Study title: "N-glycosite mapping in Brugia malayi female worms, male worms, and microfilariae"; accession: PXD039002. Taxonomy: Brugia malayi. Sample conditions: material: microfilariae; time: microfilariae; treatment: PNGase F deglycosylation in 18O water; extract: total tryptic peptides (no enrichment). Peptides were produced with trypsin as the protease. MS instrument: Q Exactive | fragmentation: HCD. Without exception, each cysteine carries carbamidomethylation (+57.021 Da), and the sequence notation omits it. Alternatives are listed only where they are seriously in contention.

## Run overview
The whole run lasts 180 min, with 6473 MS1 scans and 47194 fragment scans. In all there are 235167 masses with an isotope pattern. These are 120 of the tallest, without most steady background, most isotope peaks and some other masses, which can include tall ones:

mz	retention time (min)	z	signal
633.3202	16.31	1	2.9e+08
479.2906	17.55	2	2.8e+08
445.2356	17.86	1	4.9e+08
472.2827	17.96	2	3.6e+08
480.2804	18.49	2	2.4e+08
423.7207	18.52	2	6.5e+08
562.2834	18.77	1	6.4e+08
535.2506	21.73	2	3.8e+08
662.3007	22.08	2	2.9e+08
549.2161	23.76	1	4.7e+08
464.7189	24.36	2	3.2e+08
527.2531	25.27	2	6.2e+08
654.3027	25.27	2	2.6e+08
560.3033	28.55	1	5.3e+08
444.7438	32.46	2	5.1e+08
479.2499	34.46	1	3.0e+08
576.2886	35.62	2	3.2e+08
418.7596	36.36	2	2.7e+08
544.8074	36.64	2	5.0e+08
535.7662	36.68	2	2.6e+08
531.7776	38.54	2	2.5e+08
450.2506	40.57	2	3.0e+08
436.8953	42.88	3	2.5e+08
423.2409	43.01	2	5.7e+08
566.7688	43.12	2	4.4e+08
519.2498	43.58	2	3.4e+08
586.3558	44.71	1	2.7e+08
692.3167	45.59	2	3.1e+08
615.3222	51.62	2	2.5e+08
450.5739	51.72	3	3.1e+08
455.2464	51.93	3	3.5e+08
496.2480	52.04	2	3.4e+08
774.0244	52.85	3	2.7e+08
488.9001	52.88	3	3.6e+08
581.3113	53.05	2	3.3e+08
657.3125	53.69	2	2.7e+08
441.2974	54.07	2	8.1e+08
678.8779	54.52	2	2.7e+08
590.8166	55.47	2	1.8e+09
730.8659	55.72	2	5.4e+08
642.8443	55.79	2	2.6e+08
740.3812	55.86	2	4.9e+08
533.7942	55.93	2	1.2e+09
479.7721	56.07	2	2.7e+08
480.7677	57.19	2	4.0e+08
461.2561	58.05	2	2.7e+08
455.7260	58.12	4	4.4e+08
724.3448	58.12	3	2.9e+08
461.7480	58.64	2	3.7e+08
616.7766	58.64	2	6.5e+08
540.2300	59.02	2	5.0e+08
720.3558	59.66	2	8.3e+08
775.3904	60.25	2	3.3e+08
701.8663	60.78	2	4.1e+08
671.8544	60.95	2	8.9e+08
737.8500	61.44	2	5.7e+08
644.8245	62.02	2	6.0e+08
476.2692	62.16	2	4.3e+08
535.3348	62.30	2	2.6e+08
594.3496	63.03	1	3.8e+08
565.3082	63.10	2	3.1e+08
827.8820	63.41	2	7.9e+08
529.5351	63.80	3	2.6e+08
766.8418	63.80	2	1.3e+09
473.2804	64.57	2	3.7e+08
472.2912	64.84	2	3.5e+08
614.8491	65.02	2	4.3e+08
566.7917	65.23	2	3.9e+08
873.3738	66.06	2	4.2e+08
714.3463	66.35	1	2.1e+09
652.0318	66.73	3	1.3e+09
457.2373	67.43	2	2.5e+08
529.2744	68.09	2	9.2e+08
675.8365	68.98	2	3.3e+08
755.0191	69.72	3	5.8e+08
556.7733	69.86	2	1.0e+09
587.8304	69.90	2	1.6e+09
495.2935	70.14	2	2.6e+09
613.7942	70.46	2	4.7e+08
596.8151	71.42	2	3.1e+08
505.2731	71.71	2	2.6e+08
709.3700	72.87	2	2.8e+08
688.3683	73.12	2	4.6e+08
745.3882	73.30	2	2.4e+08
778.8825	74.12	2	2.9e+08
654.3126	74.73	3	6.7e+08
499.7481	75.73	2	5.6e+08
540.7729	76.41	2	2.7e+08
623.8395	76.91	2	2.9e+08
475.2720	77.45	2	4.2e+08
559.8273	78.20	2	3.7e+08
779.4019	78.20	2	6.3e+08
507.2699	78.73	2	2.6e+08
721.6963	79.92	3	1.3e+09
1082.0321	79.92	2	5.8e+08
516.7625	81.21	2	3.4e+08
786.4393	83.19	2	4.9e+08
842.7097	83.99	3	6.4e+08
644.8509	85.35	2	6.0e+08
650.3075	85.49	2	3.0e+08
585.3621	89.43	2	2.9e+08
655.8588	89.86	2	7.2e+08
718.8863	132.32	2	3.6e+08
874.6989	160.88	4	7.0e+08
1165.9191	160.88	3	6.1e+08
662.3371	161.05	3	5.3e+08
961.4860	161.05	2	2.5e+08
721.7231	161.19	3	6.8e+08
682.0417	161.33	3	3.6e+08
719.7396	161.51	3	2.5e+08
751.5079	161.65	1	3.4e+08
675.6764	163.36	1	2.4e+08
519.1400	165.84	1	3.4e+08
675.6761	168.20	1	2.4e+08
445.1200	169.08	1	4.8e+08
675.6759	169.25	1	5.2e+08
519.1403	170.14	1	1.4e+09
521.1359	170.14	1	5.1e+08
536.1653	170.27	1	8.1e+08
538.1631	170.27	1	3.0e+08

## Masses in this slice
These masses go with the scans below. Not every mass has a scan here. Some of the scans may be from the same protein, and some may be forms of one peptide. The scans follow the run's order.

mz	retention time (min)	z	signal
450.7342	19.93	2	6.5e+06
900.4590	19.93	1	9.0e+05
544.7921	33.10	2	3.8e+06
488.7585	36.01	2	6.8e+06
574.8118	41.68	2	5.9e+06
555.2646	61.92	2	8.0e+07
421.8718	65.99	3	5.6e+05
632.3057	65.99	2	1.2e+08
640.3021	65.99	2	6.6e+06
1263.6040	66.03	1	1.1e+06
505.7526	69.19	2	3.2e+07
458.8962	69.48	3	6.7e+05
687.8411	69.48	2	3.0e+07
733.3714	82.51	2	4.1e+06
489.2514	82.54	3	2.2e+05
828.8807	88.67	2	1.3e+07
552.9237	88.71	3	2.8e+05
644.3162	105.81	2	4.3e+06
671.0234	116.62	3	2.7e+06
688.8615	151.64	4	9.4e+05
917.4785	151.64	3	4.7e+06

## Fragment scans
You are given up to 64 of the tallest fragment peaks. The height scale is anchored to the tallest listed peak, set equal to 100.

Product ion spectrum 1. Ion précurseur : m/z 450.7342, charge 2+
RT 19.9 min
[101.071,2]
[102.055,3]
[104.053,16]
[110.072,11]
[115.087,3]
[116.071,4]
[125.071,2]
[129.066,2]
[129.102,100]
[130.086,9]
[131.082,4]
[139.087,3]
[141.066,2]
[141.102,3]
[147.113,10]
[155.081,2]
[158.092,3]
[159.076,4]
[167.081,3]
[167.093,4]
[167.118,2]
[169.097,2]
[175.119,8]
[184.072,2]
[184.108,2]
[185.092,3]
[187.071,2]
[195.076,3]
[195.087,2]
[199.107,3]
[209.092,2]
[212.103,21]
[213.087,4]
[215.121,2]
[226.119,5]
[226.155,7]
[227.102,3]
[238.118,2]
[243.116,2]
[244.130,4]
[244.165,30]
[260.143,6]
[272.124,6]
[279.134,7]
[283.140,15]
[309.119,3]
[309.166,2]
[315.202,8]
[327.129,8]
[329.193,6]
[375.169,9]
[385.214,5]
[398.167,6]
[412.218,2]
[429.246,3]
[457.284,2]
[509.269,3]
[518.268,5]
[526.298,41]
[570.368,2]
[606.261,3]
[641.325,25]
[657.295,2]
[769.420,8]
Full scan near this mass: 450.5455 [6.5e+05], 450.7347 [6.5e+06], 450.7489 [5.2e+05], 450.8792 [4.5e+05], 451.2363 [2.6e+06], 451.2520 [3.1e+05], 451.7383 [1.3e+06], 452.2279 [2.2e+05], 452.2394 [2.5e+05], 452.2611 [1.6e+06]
Top hit: MKDPNAPK (prob. 0.99)
Peak identities: M immonium = 104.05, y1-H2O+ = 129.10, y1-NH3+ = 130.09, y1+ = 147.11, y2-H2O+ = 226.16, b2-NH3+ = 243.12, y2+ = 244.17, b2+ = 260.14, int PNA = 283.14, y3+ = 315.20, int DPN = 327.13, b3+ = 375.17, y7++ = 385.21, int DPNA = 398.17, y4-NH3+ = 412.22, y4+ = 429.25, y5-NH3+ = 509.27, y5+ = 526.30, y6+ = 641.33, y7+ = 769.42

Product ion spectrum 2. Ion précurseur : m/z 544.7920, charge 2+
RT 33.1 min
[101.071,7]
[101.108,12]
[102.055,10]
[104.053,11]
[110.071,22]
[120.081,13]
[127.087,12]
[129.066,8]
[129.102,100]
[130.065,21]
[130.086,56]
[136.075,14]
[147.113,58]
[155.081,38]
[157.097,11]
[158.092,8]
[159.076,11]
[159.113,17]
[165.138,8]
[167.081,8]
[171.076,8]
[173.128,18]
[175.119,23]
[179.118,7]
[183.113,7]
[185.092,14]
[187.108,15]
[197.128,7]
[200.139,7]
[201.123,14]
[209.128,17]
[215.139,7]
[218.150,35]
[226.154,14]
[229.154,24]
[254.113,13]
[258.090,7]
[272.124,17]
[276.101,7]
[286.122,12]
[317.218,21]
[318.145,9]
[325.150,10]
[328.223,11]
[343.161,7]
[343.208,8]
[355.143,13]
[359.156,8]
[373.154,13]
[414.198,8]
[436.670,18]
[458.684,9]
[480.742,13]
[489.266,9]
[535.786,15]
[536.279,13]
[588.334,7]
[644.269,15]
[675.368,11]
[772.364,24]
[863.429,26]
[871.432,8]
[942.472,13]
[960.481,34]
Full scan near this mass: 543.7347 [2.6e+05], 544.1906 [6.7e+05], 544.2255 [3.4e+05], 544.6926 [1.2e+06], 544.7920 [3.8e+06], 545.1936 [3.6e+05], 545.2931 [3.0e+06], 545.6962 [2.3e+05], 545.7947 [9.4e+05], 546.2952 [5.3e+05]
Top hit: KPGMSVGDVAK (prob. 0.99)
Peak identities: a1+ = 101.11, M immonium = 104.05, y1-H2O+ = 129.10, y1-NH3+ = 130.09, y1+ = 147.11, y2-H2O+ = 200.14, y2-NH3+ = 201.12, b2-NH3+ = 209.13, y2+ = 218.15, b2+ = 226.15, int GMS-H2O = 258.09, int VGD = 272.12, int GMS = 276.10, int PGM = 286.12, y3+ = 317.22, int MSV = 318.15, int GDVA = 343.16, int SVGD = 359.16, int PGMS = 373.15, y10++ = 480.74, y5+ = 489.27, precursor-H2O++ = 535.79, precursor-NH3++ = 536.28, y6+ = 588.33, y7+ = 675.37, b8+ = 772.36, y9+ = 863.43, b9+ = 871.43, b10+ = 942.47, y10+ = 960.48

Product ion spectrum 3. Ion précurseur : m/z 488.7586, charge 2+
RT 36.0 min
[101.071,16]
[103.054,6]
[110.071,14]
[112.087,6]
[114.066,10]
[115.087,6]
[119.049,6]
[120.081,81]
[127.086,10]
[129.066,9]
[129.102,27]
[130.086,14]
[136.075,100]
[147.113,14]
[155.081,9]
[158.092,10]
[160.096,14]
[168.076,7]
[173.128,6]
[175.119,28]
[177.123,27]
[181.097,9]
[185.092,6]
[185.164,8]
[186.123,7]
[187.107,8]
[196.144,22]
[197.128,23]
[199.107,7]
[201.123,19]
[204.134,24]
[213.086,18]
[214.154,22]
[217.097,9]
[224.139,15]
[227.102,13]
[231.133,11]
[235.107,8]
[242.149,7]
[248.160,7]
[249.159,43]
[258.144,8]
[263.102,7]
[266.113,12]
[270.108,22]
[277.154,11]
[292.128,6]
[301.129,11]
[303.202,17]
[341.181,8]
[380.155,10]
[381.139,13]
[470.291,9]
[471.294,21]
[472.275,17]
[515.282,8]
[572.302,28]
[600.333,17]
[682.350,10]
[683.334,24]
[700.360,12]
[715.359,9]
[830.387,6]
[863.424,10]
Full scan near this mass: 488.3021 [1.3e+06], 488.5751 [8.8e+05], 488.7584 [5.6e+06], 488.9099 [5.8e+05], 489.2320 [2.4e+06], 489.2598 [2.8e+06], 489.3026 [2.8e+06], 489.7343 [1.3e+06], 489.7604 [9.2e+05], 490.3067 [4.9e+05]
Top hit: IYQGPDVGK (prob. 0.99)
Peak identities: Q immonium = 101.07, y1-H2O+ = 129.10, y1-NH3+ = 130.09, Y immonium = 136.08, y1+ = 147.11, y2-H2O+ = 186.12, y2-NH3+ = 187.11, y2+ = 204.13, a2+ = 249.16, y5++ = 258.14, int GPD = 270.11, b2+ = 277.15, y3+ = 303.20, y5+ = 515.28, y6+ = 572.30, y7-H2O+ = 682.35, y7-NH3+ = 683.33, y7+ = 700.36, y8+ = 863.42

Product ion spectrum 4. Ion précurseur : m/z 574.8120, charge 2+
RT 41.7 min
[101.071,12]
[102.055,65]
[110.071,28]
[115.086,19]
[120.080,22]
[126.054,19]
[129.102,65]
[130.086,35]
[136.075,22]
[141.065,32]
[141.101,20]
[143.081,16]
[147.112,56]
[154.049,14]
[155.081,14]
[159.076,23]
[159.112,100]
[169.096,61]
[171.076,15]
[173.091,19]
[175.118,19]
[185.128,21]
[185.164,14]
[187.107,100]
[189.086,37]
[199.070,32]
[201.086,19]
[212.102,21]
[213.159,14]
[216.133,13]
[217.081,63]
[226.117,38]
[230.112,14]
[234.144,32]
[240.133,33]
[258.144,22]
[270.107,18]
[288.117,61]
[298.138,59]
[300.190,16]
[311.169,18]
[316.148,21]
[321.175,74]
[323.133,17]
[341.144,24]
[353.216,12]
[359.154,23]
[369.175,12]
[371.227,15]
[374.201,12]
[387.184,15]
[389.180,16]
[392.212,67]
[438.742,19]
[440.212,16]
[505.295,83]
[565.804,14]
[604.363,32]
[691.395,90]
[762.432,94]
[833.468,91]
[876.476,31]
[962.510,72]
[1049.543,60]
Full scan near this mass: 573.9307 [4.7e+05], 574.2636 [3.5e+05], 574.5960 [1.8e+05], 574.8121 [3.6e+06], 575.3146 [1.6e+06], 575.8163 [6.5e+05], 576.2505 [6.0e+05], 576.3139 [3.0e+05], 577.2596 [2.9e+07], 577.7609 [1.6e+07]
Top hit: VSEAASVLASSK (prob. 0.99)
Peak identities: E immonium = 102.06, int AA-CO = 115.09, y1-H2O+ = 129.10, y1-NH3+ = 130.09, int AS-H2O = 141.07, int AA = 143.08, y1+ = 147.11, int AS = 159.08, a2+ = 159.11, b2-H2O+ = 169.10, int EA-CO = 173.09, int LA = 185.13, int VL-CO = 185.16, b2+ = 187.11, int SE-CO = 189.09, int SE-H2O = 199.07, int EA = 201.09, int AAS-H2O = 212.10, int VL = 213.16, y2-H2O+ = 216.13, int SE = 217.08, int AAS = 230.11, y2+ = 234.14, int ASV-H2O = 240.13, int ASV = 258.14, int SEA-H2O = 270.11, int SEA = 288.12, b3-H2O+ = 298.14, int SVL = 300.19, b3+ = 316.15, y3+ = 321.18, int SEAA = 359.15, b4-H2O+ = 369.18, int ASVL = 371.23, y4-H2O+ = 374.20, b4+ = 387.18, y4+ = 392.21, b5-H2O+ = 440.21, y5+ = 505.30, precursor-H2O++ = 565.80, y6+ = 604.36, y7+ = 691.40, y8+ = 762.43, y9+ = 833.47, y10+ = 962.51, y11+ = 1049.54

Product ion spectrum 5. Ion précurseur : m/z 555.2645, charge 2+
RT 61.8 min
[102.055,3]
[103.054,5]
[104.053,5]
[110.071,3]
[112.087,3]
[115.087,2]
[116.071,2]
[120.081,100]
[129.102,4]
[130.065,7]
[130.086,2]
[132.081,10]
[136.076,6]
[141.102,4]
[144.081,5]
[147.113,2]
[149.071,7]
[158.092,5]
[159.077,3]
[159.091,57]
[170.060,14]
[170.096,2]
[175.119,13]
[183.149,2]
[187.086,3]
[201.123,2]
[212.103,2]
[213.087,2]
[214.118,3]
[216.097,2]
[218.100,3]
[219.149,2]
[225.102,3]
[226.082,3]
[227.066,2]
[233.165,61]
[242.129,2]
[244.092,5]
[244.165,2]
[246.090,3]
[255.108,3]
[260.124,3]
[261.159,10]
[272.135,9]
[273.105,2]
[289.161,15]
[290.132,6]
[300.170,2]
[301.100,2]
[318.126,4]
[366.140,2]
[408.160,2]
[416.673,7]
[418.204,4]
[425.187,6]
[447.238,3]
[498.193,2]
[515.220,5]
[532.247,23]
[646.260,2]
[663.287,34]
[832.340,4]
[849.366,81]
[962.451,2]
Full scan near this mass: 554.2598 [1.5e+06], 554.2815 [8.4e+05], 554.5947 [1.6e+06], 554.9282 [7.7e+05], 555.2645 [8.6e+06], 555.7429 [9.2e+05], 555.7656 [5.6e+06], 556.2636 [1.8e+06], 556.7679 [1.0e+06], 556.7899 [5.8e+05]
Top hit: FIWMNENR (prob. 0.99)
Peak identities: E immonium = 102.06, M immonium = 104.05, R-NH3 immonium = 112.09, F immonium = 120.08, y1-NH3+ = 158.09, W immonium = 159.09, y1+ = 175.12, int NE-CO = 216.10, int NE-H2O = 226.08, a2+ = 233.17, int NE = 244.09, int MN = 246.09, b2+ = 261.16, y2-NH3+ = 272.14, y2+ = 289.16, int WM-CO = 290.13, int IW = 300.17, int WM = 318.13, y6-NH3++ = 416.67, y3+ = 418.20, y6++ = 425.19, b3+ = 447.24, y4-NH3+ = 515.22, y4+ = 532.25, y5-NH3+ = 646.26, y5+ = 663.29, y6-NH3+ = 832.34, y6+ = 849.37, y7+ = 962.45

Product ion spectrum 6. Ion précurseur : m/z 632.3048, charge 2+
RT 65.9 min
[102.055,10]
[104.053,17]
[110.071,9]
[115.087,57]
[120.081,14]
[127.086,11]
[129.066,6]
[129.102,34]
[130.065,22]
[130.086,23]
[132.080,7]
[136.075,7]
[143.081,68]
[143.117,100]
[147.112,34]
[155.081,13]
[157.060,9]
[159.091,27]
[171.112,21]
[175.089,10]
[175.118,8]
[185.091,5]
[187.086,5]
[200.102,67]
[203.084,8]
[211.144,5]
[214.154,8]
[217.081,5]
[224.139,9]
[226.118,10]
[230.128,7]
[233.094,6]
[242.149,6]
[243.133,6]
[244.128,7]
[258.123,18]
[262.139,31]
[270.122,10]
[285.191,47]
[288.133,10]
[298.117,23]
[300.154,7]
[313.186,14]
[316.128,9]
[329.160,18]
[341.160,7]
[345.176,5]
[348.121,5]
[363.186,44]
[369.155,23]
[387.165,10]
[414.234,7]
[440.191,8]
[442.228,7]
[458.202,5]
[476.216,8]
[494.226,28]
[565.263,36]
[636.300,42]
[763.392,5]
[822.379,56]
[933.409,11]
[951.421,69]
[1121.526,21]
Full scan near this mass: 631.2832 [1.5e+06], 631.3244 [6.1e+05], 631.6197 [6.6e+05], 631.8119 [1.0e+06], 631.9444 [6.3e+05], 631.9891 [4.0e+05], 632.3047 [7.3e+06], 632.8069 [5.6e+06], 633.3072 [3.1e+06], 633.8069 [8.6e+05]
Top hit: AAGIEWAAMTDK (prob. 0.99)
Peak identities: E immonium = 102.06, M immonium = 104.05, a2+ = 115.09, int AG = 129.07, y1-H2O+ = 129.10, y1-NH3+ = 130.09, b2+ = 143.08, int GI-CO = 143.12, y1+ = 147.11, W immonium = 159.09, int GI = 171.11, int AM-CO = 175.09, b3+ = 200.10, int AM = 203.08, int TD = 217.08, int WA-CO = 230.13, int MT = 233.09, int AGI = 242.15, int IE = 243.13, y2-H2O+ = 244.13, int WA = 258.12, y2+ = 262.14, a4+ = 285.19, int EW-CO = 288.13, int EW-H2O = 298.12, int GIE = 300.15, b4+ = 313.19, int EW = 316.13, int WAA = 329.16, y3-H2O+ = 345.18, int MTD = 348.12, y3+ = 363.19, int EWA-H2O = 369.16, int EWA = 387.17, a5+ = 414.23, b5+ = 442.23, int EWAA = 458.20, y8++ = 476.22, y4+ = 494.23, y5+ = 565.26, y6+ = 636.30, y7+ = 822.38, y8-H2O+ = 933.41, y8+ = 951.42, y10+ = 1121.53

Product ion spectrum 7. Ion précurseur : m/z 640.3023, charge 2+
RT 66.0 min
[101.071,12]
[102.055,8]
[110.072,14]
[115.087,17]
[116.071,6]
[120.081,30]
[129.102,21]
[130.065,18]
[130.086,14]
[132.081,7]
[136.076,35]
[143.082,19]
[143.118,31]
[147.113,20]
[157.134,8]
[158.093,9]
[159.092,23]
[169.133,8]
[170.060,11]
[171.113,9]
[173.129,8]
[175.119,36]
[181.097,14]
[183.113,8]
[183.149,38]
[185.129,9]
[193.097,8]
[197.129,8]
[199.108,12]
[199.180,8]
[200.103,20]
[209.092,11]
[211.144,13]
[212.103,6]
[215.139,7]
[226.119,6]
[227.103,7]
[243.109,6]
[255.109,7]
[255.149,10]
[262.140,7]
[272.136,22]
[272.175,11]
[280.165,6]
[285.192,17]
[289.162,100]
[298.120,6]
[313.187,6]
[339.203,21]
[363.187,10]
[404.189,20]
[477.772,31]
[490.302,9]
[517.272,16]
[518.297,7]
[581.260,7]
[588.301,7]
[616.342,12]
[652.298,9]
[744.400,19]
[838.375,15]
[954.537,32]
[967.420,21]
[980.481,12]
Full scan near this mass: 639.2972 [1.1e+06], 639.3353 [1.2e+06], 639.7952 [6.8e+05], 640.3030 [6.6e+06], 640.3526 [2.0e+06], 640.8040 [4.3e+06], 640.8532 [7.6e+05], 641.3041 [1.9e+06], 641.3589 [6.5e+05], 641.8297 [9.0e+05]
Against scan 6, this peptide measures about 15.99 Da heavier. The peaks in common include that scan's b2+, b3+, b4+, y1+, y2+ and y3+. Moved by the same mass: that scan's y5+ to 581.26, y6+ to 652.30, y7+ to 838.38, y8+ to 967.42.
Top hit: AAGIEWAAM[+15.9949]TDK (prob. 0.99)
Peak identities: E immonium = 102.06, a2+ = 115.09, y1-H2O+ = 129.10, y1-NH3+ = 130.09, b2+ = 143.08, y1+ = 147.11, W immonium = 159.09, b3+ = 200.10, y2+ = 262.14, a4+ = 285.19, b4+ = 313.19, y3+ = 363.19, y5+ = 581.26, y6-CH4SO+ = 588.30, y6+ = 652.30, y7+ = 838.38, y8+ = 967.42

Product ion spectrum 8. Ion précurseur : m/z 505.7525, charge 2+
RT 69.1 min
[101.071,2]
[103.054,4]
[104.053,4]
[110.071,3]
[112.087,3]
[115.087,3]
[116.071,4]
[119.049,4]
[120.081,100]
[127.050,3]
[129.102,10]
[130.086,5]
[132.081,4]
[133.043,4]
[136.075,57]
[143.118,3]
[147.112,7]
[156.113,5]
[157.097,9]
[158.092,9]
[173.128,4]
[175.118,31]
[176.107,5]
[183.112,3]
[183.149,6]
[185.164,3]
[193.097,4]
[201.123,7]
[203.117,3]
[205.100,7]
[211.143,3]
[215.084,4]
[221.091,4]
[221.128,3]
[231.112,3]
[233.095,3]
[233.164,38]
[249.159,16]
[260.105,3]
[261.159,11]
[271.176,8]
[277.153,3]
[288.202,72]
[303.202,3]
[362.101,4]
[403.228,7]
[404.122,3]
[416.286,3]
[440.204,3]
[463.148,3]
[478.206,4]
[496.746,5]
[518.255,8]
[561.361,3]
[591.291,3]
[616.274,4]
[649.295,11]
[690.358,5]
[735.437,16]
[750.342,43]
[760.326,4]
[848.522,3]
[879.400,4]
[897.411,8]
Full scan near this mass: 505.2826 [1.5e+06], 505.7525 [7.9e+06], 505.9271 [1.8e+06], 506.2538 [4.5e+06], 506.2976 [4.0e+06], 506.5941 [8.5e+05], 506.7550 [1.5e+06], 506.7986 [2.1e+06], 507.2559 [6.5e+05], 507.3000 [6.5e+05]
Top hit: LFTMDDIR (prob. 0.99)
Peak identities: M immonium = 104.05, R-NH3 immonium = 112.09, F immonium = 120.08, y1-NH3+ = 158.09, y1+ = 175.12, int TM-CO = 205.10, int TM-H2O = 215.08, int TM = 233.10, a2+ = 233.16, b2+ = 261.16, y2-NH3+ = 271.18, y2+ = 288.20, int MDD = 362.10, y3+ = 403.23, y7-H2O++ = 440.20, int TMDD = 463.15, precursor-H2O++ = 496.75, y4+ = 518.26, y5+ = 649.30, y6+ = 750.34, y7-H2O+ = 879.40, y7+ = 897.41
Likely co-fragmented peptide: YLGYVLGVK/2 at m/z 506.30, with y1+ = 147.11, b2+ = 277.15, y3+ = 303.20, y4+ = 416.29, y7+ = 735.44, y8+ = 848.52

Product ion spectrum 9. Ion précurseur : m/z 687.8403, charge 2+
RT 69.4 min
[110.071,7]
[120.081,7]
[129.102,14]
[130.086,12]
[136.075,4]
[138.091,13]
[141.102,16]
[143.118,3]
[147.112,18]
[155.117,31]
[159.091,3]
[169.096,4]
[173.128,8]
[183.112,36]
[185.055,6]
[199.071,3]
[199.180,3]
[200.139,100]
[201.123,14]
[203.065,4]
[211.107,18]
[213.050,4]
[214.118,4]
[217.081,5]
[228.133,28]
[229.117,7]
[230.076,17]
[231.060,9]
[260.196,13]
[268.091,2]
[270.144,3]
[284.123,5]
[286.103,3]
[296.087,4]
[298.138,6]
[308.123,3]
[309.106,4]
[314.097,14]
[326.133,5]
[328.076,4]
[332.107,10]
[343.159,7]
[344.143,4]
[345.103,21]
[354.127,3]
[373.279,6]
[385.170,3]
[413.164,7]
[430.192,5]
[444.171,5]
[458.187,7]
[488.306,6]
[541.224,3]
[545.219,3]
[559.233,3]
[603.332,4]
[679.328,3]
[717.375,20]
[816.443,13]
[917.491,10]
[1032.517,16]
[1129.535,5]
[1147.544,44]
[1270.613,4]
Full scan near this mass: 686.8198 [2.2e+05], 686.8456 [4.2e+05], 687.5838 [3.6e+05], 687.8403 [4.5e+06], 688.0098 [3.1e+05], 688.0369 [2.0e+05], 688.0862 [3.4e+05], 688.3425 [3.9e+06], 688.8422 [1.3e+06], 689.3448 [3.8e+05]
Top hit: NLDDTVNDDILK (prob. 0.99)
Peak identities: y1-H2O+ = 129.10, y1-NH3+ = 130.09, y1+ = 147.11, int TV-CO = 173.13, int TV-H2O = 183.11, int DT-H2O = 199.07, a2+ = 200.14, int TV = 201.12, int DD-CO = 203.07, b2-NH3+ = 211.11, int VN = 214.12, int DT = 217.08, b2+ = 228.13, int LD = 229.12, int ND = 230.08, int DD = 231.06, y2+ = 260.20, int DDT-H2O = 314.10, b3-NH3+ = 326.13, int DDT = 332.11, b3+ = 343.16, int LDD = 344.14, int NDD = 345.10, y3+ = 373.28, a4+ = 430.19, int VNDD = 444.17, b4+ = 458.19, y4+ = 488.31, b5-H2O+ = 541.22, b5+ = 559.23, y5+ = 603.33, precursor-NH3++ = 679.33, y6+ = 717.38, y7+ = 816.44, y8+ = 917.49, y9+ = 1032.52, y10-H2O+ = 1129.54, y10+ = 1147.54

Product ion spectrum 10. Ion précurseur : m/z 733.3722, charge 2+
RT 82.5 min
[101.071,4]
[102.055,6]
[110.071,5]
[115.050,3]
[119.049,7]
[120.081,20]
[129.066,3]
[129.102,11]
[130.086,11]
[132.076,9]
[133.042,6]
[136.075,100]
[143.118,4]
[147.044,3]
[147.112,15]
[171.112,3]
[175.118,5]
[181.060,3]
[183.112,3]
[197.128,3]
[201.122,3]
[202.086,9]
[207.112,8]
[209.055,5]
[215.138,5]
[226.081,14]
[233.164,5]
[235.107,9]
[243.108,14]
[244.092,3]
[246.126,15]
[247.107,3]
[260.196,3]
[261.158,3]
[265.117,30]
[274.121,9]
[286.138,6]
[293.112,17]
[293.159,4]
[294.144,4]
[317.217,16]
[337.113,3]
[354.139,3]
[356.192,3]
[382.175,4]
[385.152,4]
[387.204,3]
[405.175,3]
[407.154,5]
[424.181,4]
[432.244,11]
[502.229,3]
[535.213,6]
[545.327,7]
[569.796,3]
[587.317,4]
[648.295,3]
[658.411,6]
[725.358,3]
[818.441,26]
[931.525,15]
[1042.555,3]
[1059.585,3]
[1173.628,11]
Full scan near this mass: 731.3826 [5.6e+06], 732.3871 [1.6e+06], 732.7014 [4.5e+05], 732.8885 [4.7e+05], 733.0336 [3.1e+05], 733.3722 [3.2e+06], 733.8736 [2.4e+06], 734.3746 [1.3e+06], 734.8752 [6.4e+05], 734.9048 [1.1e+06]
Top hit: YENQICLLN[+0.9840]GLK (prob. 0.99)
Peak identities: Q immonium = 101.07, E immonium = 102.06, y1-H2O+ = 129.10, y1-NH3+ = 130.09, C(cam) immonium = 133.04, Y immonium = 136.08, int GL-CO = 143.12, y1+ = 147.11, int GL = 171.11, int EN-H2O = 226.08, int NQ = 243.11, int EN = 244.09, int IC-CO = 246.13, y2+ = 260.20, a2+ = 265.12, int IC = 274.12, int LN[+0.9840]G = 286.14, b2+ = 293.11, y3+ = 317.22, int NQI = 356.19, int ICL = 387.20, b3+ = 407.15, y4+ = 432.24, int CLLN[+0.9840] = 502.23, b4+ = 535.21, y5+ = 545.33, y10++ = 587.32, b5+ = 648.30, y6+ = 658.41, y7+ = 818.44, y8+ = 931.53, y9-NH3+ = 1042.56, y9+ = 1059.59, y10+ = 1173.63

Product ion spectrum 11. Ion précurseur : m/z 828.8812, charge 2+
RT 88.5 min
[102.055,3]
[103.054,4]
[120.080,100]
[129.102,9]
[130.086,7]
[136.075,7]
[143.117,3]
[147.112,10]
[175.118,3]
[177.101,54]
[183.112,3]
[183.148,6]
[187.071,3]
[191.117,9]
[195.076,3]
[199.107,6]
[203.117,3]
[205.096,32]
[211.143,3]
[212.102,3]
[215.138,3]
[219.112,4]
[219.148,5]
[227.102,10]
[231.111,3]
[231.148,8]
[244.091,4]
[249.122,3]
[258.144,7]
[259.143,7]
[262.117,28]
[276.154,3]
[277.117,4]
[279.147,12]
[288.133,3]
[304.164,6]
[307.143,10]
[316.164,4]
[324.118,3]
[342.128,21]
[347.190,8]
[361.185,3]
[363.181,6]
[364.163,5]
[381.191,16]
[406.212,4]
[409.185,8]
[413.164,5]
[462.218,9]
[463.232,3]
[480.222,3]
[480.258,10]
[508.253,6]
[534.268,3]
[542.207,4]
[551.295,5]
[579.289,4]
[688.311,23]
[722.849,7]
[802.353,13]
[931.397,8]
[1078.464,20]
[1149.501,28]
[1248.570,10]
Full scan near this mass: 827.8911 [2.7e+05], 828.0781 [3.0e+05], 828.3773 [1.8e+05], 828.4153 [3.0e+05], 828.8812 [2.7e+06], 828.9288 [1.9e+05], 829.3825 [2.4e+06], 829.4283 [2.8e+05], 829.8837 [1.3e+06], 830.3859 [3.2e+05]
Top hit: GFGFVAFENPEDAEK (prob. 0.99)
Peak identities: E immonium = 102.06, F immonium = 120.08, y1-H2O+ = 129.10, y1-NH3+ = 130.09, y1+ = 147.11, a2+ = 177.10, int DA = 187.07, int AF-CO = 191.12, int PE-CO = 199.11, b2+ = 205.10, int NP = 212.10, int AF = 219.11, int PE = 227.10, int EN = 244.09, int FE-CO = 249.12, y2-H2O+ = 258.14, b3+ = 262.12, y2+ = 276.15, int FE = 277.12, int GFV = 304.16, int PED-H2O = 324.12, int PED = 342.13, y3+ = 347.19, a4+ = 381.19, b4+ = 409.19, int PEDA = 413.16, y4+ = 462.22, a5+ = 480.26, b5+ = 508.25, int PEDAE = 542.21, a6+ = 551.30, b6+ = 579.29, y6+ = 688.31, y7+ = 802.35, y8+ = 931.40, y9+ = 1078.46, y10+ = 1149.50, y11+ = 1248.57

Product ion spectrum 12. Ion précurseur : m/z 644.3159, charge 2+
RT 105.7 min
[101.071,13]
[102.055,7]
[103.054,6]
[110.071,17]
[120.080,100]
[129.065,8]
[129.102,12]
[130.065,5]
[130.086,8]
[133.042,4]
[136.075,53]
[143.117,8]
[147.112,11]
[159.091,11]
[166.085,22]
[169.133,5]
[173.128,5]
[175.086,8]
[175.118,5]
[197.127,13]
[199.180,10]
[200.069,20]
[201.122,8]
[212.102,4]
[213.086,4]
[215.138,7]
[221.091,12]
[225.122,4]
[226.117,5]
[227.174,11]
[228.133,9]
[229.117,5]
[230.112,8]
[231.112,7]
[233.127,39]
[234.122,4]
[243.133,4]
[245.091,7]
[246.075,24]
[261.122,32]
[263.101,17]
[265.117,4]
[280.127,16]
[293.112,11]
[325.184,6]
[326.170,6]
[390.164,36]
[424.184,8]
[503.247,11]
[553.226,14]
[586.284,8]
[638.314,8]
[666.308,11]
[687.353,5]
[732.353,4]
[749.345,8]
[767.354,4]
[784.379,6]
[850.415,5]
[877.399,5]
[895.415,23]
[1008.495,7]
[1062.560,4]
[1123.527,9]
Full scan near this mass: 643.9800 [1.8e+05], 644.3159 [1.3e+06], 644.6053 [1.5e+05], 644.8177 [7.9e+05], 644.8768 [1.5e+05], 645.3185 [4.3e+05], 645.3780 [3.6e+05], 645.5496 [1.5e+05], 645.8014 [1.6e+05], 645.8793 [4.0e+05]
Top hit: YPYELTQINF (prob. 0.99)
Peak identities: Q immonium = 101.07, E immonium = 102.06, F immonium = 120.08, Y immonium = 136.08, y1+ = 166.09, int LT-H2O = 197.13, int TQ-H2O = 212.10, int LT = 215.14, int EL-H2O = 225.12, int IN = 228.13, int TQ = 230.11, a2+ = 233.13, int EL = 243.13, b2+ = 261.12, y2-NH3+ = 263.10, int YE-CO = 265.12, y2+ = 280.13, int YE = 293.11, int PYE = 390.16, b3+ = 424.18, int PYEL = 503.25, b4+ = 553.23, a5+ = 638.31, b5+ = 666.31, int PYELTQ = 732.35, b6-H2O+ = 749.35, b6+ = 767.35, b7-H2O+ = 877.40, b7+ = 895.42, b8+ = 1008.50

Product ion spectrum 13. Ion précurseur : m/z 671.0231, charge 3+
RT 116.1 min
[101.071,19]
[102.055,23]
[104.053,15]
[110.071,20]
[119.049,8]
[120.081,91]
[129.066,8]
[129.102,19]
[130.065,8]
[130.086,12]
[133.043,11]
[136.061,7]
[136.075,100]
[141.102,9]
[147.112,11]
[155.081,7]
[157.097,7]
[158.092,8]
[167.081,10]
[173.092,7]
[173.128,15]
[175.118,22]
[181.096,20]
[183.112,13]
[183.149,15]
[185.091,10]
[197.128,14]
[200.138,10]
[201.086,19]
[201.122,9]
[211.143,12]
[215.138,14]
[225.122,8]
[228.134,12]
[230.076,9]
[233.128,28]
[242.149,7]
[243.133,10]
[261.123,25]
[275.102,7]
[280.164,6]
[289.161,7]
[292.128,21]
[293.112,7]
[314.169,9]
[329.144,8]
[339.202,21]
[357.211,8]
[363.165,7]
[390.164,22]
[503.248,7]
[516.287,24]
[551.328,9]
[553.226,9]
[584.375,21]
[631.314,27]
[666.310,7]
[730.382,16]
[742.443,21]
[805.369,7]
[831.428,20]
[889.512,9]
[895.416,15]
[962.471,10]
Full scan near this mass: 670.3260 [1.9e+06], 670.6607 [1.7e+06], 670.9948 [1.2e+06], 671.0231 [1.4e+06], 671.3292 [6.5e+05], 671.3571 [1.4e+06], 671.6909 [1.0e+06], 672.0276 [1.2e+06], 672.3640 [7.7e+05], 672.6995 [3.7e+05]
Against scan 12, the neutral mass is about 723.43 Da heavier. The peaks in common include that scan's b2+, b4+, b5+ and b7+. Moved by the same mass: that scan's y1+ to 889.51 (y8+ here).
Top hit: YPYELTQINFASPLQVK (prob. 0.99)
Peak identities: Q immonium = 101.07, E immonium = 102.06, F immonium = 120.08, y1-H2O+ = 129.10, y1-NH3+ = 130.09, Y immonium = 136.08, y1+ = 147.11, a2+ = 233.13, b2+ = 261.12, int PLQ = 339.20, y3-NH3+ = 357.21, int PYE = 390.16, int PYEL = 503.25, b4+ = 553.23, y5+ = 584.38, b5+ = 666.31, y7+ = 742.44, y8+ = 889.51, b7+ = 895.42

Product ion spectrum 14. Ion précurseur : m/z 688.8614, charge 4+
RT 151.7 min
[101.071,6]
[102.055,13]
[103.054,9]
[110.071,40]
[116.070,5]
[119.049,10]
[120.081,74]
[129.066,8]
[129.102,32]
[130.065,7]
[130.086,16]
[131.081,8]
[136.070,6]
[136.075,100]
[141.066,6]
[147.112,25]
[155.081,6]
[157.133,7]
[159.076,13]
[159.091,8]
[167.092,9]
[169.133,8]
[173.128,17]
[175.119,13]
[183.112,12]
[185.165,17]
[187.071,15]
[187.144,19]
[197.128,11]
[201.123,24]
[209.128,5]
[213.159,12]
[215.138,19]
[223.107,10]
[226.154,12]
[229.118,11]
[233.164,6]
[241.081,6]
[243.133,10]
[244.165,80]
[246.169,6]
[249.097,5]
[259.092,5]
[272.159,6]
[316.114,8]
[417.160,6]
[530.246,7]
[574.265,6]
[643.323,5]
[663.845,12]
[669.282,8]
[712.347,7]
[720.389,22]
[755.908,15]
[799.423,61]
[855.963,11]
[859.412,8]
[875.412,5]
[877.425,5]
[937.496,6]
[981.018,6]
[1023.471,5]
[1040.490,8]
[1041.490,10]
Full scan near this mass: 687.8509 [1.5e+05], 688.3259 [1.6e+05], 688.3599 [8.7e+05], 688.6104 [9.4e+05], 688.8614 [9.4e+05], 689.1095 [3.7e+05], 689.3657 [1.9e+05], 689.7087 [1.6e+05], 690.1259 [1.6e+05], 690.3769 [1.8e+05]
Top hit: LTGEELFSYISALDSSHEITVTIPK picked at isotope +2 (prob. 0.99)
Peak identities: E immonium = 102.06, H immonium = 110.07, F immonium = 120.08, y1-H2O+ = 129.10, y1-NH3+ = 130.09, int TG-CO = 131.08, Y immonium = 136.08, int TG-H2O = 141.07, y1+ = 147.11, int TG = 159.08, int IS-CO = 173.13, int IS-H2O = 183.11, int GE = 187.07, a2+ = 187.14, b2-H2O+ = 197.13, int IS = 201.12, b2+ = 215.14, y2-H2O+ = 226.15, int LD = 229.12, int EE-H2O = 241.08, int EL = 243.13, y2+ = 244.17, int EE = 259.09, b3+ = 272.16, int GEE = 316.11, int TGEE = 417.16, b5+ = 530.25, b6+ = 643.32, y12++ = 663.85, y13++ = 720.39, y14++ = 755.91, y15++ = 799.42, y16++ = 855.96, b8-H2O+ = 859.41, b8+ = 877.43, y17++ = 937.50, y18++ = 981.02, b9+ = 1040.49, b9+ M+1 = 1041.49

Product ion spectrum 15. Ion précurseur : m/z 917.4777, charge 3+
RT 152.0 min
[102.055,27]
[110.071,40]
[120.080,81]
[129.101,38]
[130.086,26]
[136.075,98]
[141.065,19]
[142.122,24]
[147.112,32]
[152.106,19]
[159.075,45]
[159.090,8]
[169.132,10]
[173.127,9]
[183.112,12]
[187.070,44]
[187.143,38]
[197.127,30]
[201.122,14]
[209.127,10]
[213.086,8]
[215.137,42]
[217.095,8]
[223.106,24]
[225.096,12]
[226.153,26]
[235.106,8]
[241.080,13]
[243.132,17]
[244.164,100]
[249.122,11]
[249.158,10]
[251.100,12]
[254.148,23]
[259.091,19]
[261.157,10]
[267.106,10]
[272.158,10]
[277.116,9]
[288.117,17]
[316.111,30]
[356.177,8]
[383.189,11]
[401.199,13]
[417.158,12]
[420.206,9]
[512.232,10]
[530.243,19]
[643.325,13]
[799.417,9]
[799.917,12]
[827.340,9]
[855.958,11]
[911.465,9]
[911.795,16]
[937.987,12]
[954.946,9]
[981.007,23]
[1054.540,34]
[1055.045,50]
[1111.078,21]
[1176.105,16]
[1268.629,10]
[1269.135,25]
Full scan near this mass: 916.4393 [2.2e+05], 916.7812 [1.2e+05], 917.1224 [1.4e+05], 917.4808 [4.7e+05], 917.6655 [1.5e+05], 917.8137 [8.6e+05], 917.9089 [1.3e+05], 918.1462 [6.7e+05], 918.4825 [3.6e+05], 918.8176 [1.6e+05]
Top hit: LTGEELFSYISALDSSHEITVTIPK (prob. 0.90)
Peak identities: E immonium = 102.06, H immonium = 110.07, F immonium = 120.08, y1-H2O+ = 129.10, y1-NH3+ = 130.09, Y immonium = 136.08, int TG-H2O = 141.07, y1+ = 147.11, int TG = 159.08, int IS-CO = 173.13, int IS-H2O = 183.11, int GE = 187.07, a2+ = 187.14, b2-H2O+ = 197.13, int IS = 201.12, b2+ = 215.14, int FS-H2O = 217.10, int SY-CO = 223.11, int SH = 225.10, y2-H2O+ = 226.15, int FS = 235.11, int EE-H2O = 241.08, int EL = 243.13, y2+ = 244.16, int SY = 251.10, b3-H2O+ = 254.15, int EE = 259.09, int LF = 261.16, int HE = 267.11, b3+ = 272.16, int TGE = 288.12, int GEE = 316.11, b4-H2O+ = 383.19, b4+ = 401.20, int TGEE = 417.16, b5-H2O+ = 512.23, b5+ = 530.24, b6+ = 643.33, y15++ = 799.42, y15++ M+1 = 799.92, y16++ = 855.96, precursor-H2O+++ = 911.47, precursor-NH3+++ = 911.80, y18++ = 981.01, y19++ = 1054.54, y19++ M+1 = 1055.05, y20++ = 1111.08, y23++ = 1268.63, y23++ M+1 = 1269.14

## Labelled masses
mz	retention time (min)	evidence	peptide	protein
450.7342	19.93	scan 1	MKDPNAPK	bma-hmg-1.1
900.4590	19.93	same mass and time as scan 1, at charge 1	MKDPNAPK	bma-hmg-1.1
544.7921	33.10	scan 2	KPGMSVGDVAK	bma-hmg-1.1
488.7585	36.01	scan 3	IYQGPDVGK	bma-pab-2.2
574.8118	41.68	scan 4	VSEAASVLASSK	bma-pab-2.2
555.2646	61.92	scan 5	FIWMNENR	bma-hmg-1.1
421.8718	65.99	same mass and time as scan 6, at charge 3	AAGIEWAAMTDK	bma-hmg-1.1
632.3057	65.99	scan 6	AAGIEWAAMTDK	bma-hmg-1.1
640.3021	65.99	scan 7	AAGIEWAAM[+15.9949]TDK	bma-hmg-1.1
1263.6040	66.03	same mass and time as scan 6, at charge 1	AAGIEWAAMTDK	bma-hmg-1.1
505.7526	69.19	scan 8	LFTMDDIR	bma-srp-2
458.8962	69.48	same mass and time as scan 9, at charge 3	NLDDTVNDDILK	bma-pab-2.2
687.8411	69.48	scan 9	NLDDTVNDDILK	bma-pab-2.2
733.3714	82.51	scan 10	YENQICLLN[+0.9840]GLK	bma-srp-2
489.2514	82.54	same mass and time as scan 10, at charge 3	YENQICLLN[+0.9840]GLK	bma-srp-2
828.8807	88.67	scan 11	GFGFVAFENPEDAEK	bma-pab-2.2
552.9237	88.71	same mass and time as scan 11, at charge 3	GFGFVAFENPEDAEK	bma-pab-2.2
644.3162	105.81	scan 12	YPYELTQINF	bma-srp-2
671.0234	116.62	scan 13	YPYELTQINFASPLQVK	bma-srp-2
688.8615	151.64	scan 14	LTGEELFSYISALDSSHEITVTIPK picked at isotope +2	bma-srp-2
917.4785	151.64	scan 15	LTGEELFSYISALDSSHEITVTIPK	bma-srp-2

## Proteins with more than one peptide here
- Scans 1, 2, 5, 6 and 7: 4 peptides of BMA-HMG-1.1 (bma-hmg-1.1, A0A0K0JWH8). These scans cover residues 17-24, 31-38 and 43-65 of its 90 residues.
- Scans 3, 4, 9 and 11: 4 peptides of Polyadenylate-binding protein (bma-pab-2.2, A0A0K0JX02). These scans cover residues 240-254, 310-321, 601-609 and 636-647 of its 651 residues.
- Scans 8, 10, 12, 13, 14 and 15: 5 peptides of BMA-SRP-2 (bma-srp-2, O18656). These scans cover residues 147-163, 277-301, 304-315 and 337-344 of its 428 residues.